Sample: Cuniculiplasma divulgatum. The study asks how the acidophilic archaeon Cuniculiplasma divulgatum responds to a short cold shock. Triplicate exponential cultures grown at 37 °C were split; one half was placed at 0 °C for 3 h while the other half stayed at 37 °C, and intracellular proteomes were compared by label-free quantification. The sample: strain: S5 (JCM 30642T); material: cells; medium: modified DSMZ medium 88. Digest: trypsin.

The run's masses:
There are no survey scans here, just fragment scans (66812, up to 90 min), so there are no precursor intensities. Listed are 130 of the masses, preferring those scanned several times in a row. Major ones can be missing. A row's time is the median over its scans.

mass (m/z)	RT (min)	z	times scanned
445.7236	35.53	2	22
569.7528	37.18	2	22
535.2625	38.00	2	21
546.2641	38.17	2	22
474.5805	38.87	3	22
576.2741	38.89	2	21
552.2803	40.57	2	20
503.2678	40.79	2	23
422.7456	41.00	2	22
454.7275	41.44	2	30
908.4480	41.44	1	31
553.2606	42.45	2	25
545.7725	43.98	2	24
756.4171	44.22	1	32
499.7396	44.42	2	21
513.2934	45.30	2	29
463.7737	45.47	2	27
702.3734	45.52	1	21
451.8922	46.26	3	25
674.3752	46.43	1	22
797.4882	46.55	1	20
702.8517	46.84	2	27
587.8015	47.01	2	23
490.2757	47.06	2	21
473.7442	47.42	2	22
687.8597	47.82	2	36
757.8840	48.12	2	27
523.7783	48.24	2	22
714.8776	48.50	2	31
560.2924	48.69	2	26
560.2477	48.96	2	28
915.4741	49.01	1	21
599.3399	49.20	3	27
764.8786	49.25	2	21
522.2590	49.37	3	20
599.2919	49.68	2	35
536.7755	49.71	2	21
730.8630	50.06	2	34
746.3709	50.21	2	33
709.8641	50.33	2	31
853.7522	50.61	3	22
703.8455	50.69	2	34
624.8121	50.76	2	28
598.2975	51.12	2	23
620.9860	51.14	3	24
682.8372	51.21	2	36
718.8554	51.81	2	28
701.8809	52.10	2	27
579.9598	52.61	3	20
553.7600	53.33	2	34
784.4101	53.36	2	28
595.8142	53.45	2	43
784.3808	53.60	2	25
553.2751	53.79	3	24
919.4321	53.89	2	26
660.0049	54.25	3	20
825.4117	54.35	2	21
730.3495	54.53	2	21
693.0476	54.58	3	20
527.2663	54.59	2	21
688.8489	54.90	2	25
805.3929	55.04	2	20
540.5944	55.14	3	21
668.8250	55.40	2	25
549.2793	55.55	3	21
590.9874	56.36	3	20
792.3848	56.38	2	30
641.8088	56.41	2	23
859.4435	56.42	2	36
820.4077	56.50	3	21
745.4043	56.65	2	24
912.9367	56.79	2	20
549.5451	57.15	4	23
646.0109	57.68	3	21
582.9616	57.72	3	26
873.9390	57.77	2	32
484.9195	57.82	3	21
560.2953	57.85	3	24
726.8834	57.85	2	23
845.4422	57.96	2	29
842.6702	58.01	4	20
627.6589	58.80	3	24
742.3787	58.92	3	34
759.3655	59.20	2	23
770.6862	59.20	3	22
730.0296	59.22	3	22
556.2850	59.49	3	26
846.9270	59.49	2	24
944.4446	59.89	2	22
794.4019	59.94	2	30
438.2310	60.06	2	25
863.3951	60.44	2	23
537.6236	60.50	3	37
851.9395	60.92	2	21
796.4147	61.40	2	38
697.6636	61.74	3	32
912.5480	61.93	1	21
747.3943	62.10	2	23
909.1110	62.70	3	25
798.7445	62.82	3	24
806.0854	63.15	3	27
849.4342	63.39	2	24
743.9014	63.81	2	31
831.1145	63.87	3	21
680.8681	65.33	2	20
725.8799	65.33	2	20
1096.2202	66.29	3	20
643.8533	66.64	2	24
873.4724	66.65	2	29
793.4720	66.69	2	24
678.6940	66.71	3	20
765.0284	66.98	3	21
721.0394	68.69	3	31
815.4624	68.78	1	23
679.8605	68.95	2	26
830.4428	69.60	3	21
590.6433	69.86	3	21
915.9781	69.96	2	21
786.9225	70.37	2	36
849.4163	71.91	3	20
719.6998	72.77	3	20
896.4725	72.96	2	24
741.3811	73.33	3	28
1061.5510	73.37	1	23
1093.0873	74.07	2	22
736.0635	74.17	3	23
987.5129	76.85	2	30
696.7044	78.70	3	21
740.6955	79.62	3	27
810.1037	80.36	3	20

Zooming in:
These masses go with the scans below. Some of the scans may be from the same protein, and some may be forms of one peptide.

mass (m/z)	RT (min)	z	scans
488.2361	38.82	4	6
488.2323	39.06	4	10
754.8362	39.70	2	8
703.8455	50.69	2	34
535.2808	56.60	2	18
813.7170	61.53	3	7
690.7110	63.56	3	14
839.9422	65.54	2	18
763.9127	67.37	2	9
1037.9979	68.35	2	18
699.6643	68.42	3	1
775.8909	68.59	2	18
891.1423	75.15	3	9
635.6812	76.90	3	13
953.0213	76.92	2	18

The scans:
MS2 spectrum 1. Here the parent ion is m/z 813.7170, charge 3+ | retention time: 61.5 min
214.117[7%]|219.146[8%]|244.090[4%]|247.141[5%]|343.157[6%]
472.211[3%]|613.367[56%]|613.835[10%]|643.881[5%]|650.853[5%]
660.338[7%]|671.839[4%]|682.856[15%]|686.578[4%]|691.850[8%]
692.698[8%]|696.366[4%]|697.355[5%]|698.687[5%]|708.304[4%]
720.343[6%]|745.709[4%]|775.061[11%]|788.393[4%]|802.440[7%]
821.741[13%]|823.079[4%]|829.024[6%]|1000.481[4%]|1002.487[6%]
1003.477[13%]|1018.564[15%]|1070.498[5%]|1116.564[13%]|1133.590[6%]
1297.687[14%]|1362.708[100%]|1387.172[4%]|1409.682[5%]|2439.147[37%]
Assignment: NSLDFVYYGMVNLESGRMSTR
Probability: 0.35
Other candidates: EAVDNSLDAC[Carbamidomethyl]EEHGILPDLDVK - 0.20
Peak labels, taking the likeliest candidate: parent = 2439.15

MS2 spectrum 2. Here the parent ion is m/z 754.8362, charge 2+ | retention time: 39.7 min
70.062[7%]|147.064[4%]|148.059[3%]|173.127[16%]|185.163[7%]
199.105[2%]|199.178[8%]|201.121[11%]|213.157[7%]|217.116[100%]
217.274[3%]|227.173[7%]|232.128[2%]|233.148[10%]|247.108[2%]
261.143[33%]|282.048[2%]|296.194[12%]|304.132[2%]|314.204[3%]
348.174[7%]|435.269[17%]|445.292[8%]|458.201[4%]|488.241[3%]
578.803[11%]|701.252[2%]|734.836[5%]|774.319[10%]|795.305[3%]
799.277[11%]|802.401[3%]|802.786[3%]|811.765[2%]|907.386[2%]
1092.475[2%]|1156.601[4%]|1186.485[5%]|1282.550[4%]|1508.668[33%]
Assignment: TDVTGQIC[Carbamidomethyl]ENTDR
Probability: 0.60
Peak labels: y7 = 907.39, y9 = 1092.48, parent = 1508.67

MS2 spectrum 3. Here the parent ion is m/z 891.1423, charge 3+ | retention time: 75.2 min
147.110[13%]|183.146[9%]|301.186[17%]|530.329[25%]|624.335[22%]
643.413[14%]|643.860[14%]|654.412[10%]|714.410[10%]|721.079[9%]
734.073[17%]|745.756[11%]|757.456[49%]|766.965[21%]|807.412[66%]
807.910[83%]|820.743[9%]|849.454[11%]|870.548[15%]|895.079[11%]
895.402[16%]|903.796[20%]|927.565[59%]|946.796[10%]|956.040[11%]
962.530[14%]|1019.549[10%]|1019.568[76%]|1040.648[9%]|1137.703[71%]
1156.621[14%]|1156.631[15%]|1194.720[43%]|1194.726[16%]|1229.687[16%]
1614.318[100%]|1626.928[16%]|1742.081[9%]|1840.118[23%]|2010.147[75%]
Assignment: IALLSGVSPDNISFTPNNVTIEELK
Probability: 0.60
Peak labels: y1 = 147.11, b7 = 654.41, y6-H2O = 714.41, y10 = 1156.62

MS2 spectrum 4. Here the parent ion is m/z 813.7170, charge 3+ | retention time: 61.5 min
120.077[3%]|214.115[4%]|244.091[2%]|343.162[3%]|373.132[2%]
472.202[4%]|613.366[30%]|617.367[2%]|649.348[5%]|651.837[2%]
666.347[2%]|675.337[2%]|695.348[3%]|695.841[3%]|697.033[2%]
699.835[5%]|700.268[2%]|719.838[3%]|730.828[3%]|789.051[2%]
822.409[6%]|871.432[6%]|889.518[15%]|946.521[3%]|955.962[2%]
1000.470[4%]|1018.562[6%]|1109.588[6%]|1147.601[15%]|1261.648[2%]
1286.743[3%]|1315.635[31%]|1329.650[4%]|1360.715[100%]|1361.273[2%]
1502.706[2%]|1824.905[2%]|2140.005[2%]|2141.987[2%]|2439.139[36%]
Assignment: EAVDNSLDAC[Carbamidomethyl]EEHGILPDLDVK
Probability: 0.60
Peak labels: y17(2+) = 955.96, y19 = 2140.01, parent = 2439.14

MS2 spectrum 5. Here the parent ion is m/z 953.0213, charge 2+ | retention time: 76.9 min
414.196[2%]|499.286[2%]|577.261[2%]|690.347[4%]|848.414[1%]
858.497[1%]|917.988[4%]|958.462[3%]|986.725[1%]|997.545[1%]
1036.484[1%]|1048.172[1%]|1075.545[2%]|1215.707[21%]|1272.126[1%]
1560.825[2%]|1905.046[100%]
Assignment: FGSADVIPFIPVSEVSLK
Probability: 0.60
Peak labels: b6 = 577.26, b7 = 690.35, y8 = 858.50, y11 = 1215.71, parent = 1905.05

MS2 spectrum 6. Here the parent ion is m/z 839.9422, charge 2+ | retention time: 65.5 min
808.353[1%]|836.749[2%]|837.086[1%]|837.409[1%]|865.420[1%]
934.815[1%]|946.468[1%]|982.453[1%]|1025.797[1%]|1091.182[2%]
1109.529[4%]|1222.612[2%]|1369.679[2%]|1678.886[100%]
Assignment: IPVFLYSDAALAENR
Probability: 0.90
Peak labels: y9 = 946.47, y10 = 1109.53, y11 = 1222.61, y12 = 1369.68, parent = 1678.89

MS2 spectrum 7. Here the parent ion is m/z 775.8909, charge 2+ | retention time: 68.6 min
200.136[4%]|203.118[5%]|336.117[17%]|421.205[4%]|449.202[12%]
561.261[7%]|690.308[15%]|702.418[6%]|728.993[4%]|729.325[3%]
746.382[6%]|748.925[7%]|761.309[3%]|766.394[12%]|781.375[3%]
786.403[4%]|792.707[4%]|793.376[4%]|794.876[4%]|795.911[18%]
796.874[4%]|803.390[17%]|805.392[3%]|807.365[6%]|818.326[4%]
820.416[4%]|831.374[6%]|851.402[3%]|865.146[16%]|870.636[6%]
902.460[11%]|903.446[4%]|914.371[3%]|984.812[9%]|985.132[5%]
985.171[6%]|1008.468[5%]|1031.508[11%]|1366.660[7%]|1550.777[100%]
Assignment: GDYIPDFGPLELSK
Probability: 0.60
Peak labels: b3 = 336.12, a4 = 421.21, b4 = 449.20, parent = 1550.78

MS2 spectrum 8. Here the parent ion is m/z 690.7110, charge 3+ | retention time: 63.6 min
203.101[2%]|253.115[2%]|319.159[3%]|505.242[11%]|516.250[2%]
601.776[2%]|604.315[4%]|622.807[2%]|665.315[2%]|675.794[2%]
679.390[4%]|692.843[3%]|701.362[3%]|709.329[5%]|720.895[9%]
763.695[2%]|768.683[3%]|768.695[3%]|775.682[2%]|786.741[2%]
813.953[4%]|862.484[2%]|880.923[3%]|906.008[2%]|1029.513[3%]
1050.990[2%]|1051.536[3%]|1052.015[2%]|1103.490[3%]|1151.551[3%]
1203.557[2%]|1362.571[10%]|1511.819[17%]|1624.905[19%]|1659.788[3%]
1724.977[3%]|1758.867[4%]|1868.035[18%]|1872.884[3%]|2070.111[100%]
Assignment: TTGSVIAGGLESLERPDIVR
Probability: 0.90
Peak labels: b2 = 203.10, y13(2+) = 720.90, y16(2+) = 862.48, y17(2+) = 906.01, y14 = 1511.82, y15 = 1624.91, y18 = 1868.04, parent = 2070.11

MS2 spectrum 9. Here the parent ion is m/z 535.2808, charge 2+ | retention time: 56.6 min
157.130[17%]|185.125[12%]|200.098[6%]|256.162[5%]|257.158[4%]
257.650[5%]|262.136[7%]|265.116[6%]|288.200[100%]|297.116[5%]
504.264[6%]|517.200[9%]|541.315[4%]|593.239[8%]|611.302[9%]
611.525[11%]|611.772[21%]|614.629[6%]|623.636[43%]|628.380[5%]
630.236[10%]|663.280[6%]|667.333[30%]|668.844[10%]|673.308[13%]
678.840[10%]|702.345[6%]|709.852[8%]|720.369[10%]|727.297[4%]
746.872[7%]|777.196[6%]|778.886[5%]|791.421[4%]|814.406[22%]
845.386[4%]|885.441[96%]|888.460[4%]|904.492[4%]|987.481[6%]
Assignment: ALAFYLEDK
Probability: 0.99
Peak labels: b3 = 256.16, y2 = 262.14, y4 = 504.26, y5 = 667.33, y6 = 814.41, y7 = 885.44

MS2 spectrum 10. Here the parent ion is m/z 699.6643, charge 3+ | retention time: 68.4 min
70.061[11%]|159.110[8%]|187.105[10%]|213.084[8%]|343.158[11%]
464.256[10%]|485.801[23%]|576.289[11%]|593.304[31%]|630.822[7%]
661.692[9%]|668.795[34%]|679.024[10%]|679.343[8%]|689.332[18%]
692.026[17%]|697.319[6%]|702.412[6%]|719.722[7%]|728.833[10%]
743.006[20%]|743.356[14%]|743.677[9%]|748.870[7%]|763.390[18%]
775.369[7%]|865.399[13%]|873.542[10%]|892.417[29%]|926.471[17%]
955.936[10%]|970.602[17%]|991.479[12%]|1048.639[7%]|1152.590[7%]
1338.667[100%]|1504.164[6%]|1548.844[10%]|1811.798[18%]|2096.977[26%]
Assignment: SVVTFTC[Carbamidomethyl]EPQYAVEAAFR and a sodium ion in place of a proton (+21.982 Da), position not fixed by the fragments
Probability: 0.40
Peak labels: a2 = 159.11, b2 = 187.11, y4 = 464.26, y10(2+) = 576.29, y5 = 593.30, y8 = 926.47, y16(2+) = 955.94, y15 = 1811.80, parent = 2096.98

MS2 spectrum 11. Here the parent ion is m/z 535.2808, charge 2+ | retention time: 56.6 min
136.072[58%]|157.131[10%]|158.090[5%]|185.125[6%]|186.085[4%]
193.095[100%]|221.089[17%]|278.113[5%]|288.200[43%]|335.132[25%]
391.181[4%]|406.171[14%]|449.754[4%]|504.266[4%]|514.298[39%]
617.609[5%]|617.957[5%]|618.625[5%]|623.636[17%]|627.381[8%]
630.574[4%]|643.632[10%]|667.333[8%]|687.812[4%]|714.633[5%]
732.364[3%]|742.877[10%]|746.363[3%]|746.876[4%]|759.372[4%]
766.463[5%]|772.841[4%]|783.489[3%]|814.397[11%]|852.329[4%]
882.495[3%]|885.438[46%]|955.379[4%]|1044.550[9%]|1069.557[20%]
The same precursor as scan 9 and at about the same time. Shared peaks include scan 9's y4, y5, y6 and y7.
Assignment: ALAFYLEDK
Probability: 0.99
Peak labels: a2 = 157.13, b2 = 185.13, y3 = 391.18, y4 = 504.27, y5 = 667.33, y6 = 814.40, y7 = 885.44, parent = 1069.56

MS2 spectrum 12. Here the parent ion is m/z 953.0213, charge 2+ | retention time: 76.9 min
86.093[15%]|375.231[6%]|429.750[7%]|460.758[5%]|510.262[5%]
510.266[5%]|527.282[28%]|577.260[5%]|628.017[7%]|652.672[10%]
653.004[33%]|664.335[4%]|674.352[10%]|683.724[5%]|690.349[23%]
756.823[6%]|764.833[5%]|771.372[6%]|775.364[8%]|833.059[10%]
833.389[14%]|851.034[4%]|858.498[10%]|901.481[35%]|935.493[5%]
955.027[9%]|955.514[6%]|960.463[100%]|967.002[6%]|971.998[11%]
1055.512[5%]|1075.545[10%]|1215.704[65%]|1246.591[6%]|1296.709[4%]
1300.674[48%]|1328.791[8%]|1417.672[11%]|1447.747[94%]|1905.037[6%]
Assignment: FGSADVIPFIPVSEVSLK
Probability: 0.60
Peak labels: b6 = 577.26, b7 = 690.35, y8 = 858.50, y11 = 1215.70, y12 = 1328.79, parent = 1905.04

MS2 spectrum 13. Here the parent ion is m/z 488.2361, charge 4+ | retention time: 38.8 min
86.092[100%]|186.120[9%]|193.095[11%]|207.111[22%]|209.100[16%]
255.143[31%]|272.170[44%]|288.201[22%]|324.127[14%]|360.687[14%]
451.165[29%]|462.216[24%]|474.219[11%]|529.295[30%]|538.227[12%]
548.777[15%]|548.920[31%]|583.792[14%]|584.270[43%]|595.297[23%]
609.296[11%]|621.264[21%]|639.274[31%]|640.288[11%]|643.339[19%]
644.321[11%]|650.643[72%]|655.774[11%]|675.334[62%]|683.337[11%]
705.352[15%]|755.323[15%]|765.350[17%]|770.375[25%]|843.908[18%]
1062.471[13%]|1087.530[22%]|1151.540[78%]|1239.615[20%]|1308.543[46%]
Assignment: KASELIDMDSHQGEHPR
Probability: 0.90
Peak labels: y2-NH3 = 255.14, y2 = 272.17, y8(2+) = 474.22, b5 = 529.30, y15(3+) = 584.27, y5 = 595.30, parent(3+) = 650.64, y6-H2O = 705.35, y9 = 1062.47, y11 = 1308.54

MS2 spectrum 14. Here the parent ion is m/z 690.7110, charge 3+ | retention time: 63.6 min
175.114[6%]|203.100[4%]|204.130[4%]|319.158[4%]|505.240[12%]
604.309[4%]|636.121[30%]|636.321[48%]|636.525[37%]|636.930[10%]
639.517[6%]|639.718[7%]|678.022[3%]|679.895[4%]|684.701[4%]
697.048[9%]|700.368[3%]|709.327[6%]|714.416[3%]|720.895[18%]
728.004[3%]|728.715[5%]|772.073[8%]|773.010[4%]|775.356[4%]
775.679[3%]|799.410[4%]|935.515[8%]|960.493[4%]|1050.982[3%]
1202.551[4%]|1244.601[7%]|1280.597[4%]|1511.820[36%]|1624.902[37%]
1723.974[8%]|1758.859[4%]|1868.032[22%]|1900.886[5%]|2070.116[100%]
Same precursor as scan 8 and at about the same time. Shared peaks include scan 8's b2, y13(2+), y14, y15 and y18.
Assignment: TTGSVIAGGLESLERPDIVR
Probability: 0.90
Peak labels: b2 = 203.10, y13(2+) = 720.90, y14 = 1511.82, y15 = 1624.90, y16 = 1723.97, y18 = 1868.03, parent = 2070.12

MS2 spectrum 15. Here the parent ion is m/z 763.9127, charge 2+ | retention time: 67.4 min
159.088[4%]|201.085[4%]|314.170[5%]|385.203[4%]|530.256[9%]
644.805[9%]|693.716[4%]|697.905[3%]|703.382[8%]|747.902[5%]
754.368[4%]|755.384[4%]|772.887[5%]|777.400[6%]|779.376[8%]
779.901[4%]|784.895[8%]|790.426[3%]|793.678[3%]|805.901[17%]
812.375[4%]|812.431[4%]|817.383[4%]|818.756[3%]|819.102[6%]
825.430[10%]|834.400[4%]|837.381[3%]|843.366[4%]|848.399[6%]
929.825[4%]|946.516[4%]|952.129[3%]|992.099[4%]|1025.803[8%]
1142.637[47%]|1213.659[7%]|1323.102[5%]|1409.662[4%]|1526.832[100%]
Assignment: EAIAPVSEIVEEIK
Probability: 0.90
Peak labels: b2 = 201.09, b3 = 314.17, b4 = 385.20, b8-H2O = 779.38, y8 = 946.52, y10 = 1142.64, y11 = 1213.66, parent = 1526.83

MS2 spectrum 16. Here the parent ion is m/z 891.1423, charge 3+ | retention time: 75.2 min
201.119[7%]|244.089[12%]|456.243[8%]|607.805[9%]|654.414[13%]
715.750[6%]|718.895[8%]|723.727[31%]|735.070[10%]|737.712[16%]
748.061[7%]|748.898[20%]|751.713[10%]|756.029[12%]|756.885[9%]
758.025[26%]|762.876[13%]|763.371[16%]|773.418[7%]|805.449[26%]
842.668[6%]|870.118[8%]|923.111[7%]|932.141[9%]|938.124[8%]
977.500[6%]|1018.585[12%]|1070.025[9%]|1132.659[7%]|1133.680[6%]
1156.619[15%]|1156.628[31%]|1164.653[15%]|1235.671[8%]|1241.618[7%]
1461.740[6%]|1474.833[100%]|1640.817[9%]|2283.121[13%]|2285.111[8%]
Assignment: IALLSGVSPDNISFTPNNVTIEELK
Probability: 0.60
Peak labels: b7 = 654.41, y10 = 1156.62

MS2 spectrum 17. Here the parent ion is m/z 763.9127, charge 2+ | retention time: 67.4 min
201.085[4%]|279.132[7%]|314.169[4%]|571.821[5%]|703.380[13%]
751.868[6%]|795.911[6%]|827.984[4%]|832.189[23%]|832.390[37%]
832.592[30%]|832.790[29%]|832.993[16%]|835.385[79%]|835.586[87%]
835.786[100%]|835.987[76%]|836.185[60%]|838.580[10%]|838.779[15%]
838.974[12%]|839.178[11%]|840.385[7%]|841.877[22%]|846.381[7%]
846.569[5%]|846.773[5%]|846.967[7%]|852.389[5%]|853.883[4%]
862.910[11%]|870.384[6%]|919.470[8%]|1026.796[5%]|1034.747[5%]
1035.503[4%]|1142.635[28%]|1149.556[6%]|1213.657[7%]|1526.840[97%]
Same precursor as scan 15 and at about the same time. Recurring here: scan 15's b2, b3 and y11.
Assignment: EAIAPVSEIVEEIK
Probability: 0.60
Peak labels: b2 = 201.09, b3 = 314.17, y11 = 1213.66

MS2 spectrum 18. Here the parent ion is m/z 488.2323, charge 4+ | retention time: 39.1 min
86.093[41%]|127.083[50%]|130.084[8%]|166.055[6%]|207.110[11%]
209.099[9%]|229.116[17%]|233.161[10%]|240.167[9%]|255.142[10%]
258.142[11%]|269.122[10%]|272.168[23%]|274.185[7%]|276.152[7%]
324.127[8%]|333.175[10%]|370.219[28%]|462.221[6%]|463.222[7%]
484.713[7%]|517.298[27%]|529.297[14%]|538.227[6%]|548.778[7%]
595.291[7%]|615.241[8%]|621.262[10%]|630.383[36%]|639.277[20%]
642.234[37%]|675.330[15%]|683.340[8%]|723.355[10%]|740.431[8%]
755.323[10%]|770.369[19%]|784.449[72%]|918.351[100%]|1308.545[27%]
Same precursor as scan 13 and at about the same time. The peaks in common include scan 13's b5, y2, y5 and y11.
Assignment: KASELIDMDSHQGEHPR
Probability: 0.90
Peak labels: y2-NH3 = 255.14, y2 = 272.17, b5 = 529.30, y5 = 595.29, y6 = 723.36, y11 = 1308.55

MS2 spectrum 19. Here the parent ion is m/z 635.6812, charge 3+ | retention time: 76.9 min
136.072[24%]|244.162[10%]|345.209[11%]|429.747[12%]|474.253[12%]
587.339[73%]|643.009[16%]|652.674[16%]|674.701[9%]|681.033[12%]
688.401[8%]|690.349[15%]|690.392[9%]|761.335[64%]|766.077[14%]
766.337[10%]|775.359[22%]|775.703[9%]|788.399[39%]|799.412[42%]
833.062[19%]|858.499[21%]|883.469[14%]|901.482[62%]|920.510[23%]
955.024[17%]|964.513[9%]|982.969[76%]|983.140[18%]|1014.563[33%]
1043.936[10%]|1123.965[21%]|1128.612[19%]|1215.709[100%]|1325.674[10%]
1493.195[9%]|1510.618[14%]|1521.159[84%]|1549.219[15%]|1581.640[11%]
Assignment: FGSADVIPFIPVSEVSLK
Probability: 0.60
Peak labels: y8(2+) = 429.75, b7 = 690.35, y8 = 858.50, y11 = 1215.71

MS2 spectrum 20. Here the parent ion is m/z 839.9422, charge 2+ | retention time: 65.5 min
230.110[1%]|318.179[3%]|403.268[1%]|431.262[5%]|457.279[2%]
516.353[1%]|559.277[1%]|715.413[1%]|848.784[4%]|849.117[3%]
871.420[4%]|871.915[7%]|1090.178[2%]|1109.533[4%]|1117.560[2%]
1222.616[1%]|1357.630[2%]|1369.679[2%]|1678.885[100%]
The same precursor as scan 6 and at about the same time. Recurring here: scan 6's y10, y11 and y12.
Assignment: IPVFLYSDAALAENR
Probability: 0.60
Peak labels: b4 = 457.28, b6-H2O = 715.41, y10 = 1109.53, y11 = 1222.62, y12 = 1369.68, parent = 1678.89

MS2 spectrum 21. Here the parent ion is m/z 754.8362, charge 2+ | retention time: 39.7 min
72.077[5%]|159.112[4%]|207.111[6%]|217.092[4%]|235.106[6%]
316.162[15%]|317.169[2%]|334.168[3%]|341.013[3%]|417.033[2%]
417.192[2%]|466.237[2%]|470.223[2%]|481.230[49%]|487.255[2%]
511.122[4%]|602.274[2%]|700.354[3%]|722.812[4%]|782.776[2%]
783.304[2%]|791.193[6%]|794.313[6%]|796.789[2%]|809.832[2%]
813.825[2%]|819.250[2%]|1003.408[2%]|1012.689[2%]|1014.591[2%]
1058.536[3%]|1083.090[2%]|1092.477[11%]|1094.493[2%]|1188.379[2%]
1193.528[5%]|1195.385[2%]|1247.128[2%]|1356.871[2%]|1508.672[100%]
Assignment: TDVTGQIC[Carbamidomethyl]ENTDR
Probability: 0.90
Peak labels: b4 = 417.19, b6 = 602.27, y6 = 794.31, y9 = 1092.48, y10 = 1193.53, parent = 1508.67

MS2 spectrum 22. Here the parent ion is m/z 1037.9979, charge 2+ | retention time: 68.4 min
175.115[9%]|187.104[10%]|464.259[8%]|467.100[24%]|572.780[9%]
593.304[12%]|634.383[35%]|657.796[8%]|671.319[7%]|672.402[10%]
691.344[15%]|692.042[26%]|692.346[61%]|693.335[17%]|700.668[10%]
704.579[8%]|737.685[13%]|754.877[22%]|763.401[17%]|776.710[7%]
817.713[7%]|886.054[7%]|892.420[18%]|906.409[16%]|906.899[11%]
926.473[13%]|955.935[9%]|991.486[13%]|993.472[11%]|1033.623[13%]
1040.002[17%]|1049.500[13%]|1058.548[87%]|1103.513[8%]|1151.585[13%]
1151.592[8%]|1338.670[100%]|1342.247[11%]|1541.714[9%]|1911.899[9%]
Assignment: SVVTFTC[Carbamidomethyl]EPQYAVEAAFR
Probability: 0.90
Peak labels: y4 = 464.26, y5 = 593.30, y7 = 763.40, b8-H2O = 906.41, y8 = 926.47, y10 = 1151.59, y13 = 1541.71

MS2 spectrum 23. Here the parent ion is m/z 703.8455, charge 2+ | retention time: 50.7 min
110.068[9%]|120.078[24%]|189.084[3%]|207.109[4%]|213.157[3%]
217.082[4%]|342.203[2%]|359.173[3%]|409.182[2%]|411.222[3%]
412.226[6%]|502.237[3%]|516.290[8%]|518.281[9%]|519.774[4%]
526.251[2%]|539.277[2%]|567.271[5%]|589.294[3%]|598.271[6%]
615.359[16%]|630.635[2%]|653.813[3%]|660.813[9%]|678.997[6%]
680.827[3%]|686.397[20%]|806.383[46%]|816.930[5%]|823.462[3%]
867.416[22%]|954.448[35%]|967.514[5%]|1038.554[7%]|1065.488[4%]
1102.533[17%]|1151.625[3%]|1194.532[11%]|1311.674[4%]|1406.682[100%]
Assignment: IVEC[Carbamidomethyl]VPNFSEGR
Probability: 0.90
Peak labels: b2 = 213.16, b3 = 342.20, b4 = 502.24, y7 = 806.38, y9 = 1065.49, y10 = 1194.53, parent = 1406.68

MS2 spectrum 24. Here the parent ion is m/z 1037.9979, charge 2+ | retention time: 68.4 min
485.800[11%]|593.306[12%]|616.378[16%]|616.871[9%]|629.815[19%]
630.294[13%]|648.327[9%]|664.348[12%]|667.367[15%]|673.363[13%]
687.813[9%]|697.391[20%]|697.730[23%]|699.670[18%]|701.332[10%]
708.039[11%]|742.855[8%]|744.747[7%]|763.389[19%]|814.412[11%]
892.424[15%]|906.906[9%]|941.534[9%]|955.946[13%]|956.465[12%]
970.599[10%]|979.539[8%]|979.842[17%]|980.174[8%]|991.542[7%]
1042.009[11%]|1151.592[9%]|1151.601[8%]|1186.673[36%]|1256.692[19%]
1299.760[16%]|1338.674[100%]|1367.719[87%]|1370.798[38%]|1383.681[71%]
Assignment: SVVTFTC[Carbamidomethyl]EPQYAVEAAFR
Probability: 0.60
Peak labels: y5 = 593.31, y10 = 1151.59

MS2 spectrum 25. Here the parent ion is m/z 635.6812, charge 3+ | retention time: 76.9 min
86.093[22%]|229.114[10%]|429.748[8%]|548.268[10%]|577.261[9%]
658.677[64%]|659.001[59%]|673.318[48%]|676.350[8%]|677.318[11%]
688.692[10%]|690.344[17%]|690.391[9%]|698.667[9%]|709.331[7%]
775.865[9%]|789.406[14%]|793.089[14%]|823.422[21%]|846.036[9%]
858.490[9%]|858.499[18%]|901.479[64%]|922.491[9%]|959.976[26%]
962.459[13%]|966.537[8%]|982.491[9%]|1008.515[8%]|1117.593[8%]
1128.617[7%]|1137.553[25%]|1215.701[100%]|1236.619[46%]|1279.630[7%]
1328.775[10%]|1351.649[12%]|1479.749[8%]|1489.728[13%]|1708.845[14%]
Assignment: FGSADVIPFIPVSEVSLK
Probability: 0.60
Peak labels: y8(2+) = 429.75, b6 = 577.26, b7 = 690.34, y8 = 858.49, y11 = 1215.70, y12 = 1328.78

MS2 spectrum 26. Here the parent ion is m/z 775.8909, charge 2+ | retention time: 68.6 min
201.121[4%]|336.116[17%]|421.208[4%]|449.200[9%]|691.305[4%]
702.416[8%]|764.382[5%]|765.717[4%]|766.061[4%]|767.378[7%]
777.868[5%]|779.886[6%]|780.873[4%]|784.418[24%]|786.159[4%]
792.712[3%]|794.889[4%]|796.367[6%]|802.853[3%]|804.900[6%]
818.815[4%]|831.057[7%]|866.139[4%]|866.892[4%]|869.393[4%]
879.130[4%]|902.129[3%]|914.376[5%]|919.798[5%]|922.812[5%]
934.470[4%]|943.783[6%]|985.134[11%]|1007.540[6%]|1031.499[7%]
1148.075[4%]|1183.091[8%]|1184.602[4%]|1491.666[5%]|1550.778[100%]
Assignment: GDYIPDFGPLELSK
Probability: 0.60
Peak labels: b3 = 336.12, a4 = 421.21, b4 = 449.20, parent-NH3(2+) = 767.38, parent = 1550.78

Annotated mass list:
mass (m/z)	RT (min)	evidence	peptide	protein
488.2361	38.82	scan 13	KASELIDMDSHQGEHPR	glutamate formimidoyltransferase (A0A1N5SIF3)
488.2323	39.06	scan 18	KASELIDMDSHQGEHPR	glutamate formimidoyltransferase (A0A1N5SIF3)
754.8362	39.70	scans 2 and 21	TDVTGQIC[Carbamidomethyl]ENTDR	lysA
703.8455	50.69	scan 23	IVEC[Carbamidomethyl]VPNFSEGR	glutamate formimidoyltransferase (A0A1N5SIF3)
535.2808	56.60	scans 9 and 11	ALAFYLEDK	glutamate formimidoyltransferase (A0A1N5SIF3)
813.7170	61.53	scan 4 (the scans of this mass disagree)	EAVDNSLDAC[Carbamidomethyl]EEHGILPDLDVK (uncertain)	top6B, if the peptide is right
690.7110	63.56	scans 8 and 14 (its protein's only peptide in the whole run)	TTGSVIAGGLESLERPDIVR	Archaeosine tRNA-ribosyltransferase (A0A1N5U111) (rests on one peptide)
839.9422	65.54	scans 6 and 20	IPVFLYSDAALAENR	glutamate formimidoyltransferase (A0A1N5SIF3)
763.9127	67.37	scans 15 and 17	EAIAPVSEIVEEIK	top6B
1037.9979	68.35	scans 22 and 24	SVVTFTC[Carbamidomethyl]EPQYAVEAAFR	glutamate formimidoyltransferase (A0A1N5SIF3)
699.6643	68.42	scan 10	SVVTFTC[Carbamidomethyl]EPQYAVEAAFR and a sodium ion in place of a proton (+21.982 Da), position not fixed by the fragments (only a guess)	glutamate formimidoyltransferase (A0A1N5SIF3), if the peptide is right
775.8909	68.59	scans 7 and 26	GDYIPDFGPLELSK (uncertain)	glutamate formimidoyltransferase (A0A1N5SIF3), if the peptide is right
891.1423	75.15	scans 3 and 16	IALLSGVSPDNISFTPNNVTIEELK (uncertain)	lysA, if the peptide is right
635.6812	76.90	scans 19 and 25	FGSADVIPFIPVSEVSLK (uncertain)	glutamate formimidoyltransferase (A0A1N5SIF3), if the peptide is right
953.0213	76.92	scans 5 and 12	FGSADVIPFIPVSEVSLK (uncertain)	glutamate formimidoyltransferase (A0A1N5SIF3), if the peptide is right

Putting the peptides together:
- Scans 6, 9, 11, 13, 18, 22 and 23: 5 peptides of glutamate formimidoyltransferase (CPM_0208, A0A1N5SIF3). These scans cover residues 3-14, 46-63, 67-83, 120-134 and 216-224 of its 298 residues. Scans 5, 7, 10, 12, 19, 20, 24, 25 and 26 may belong here too.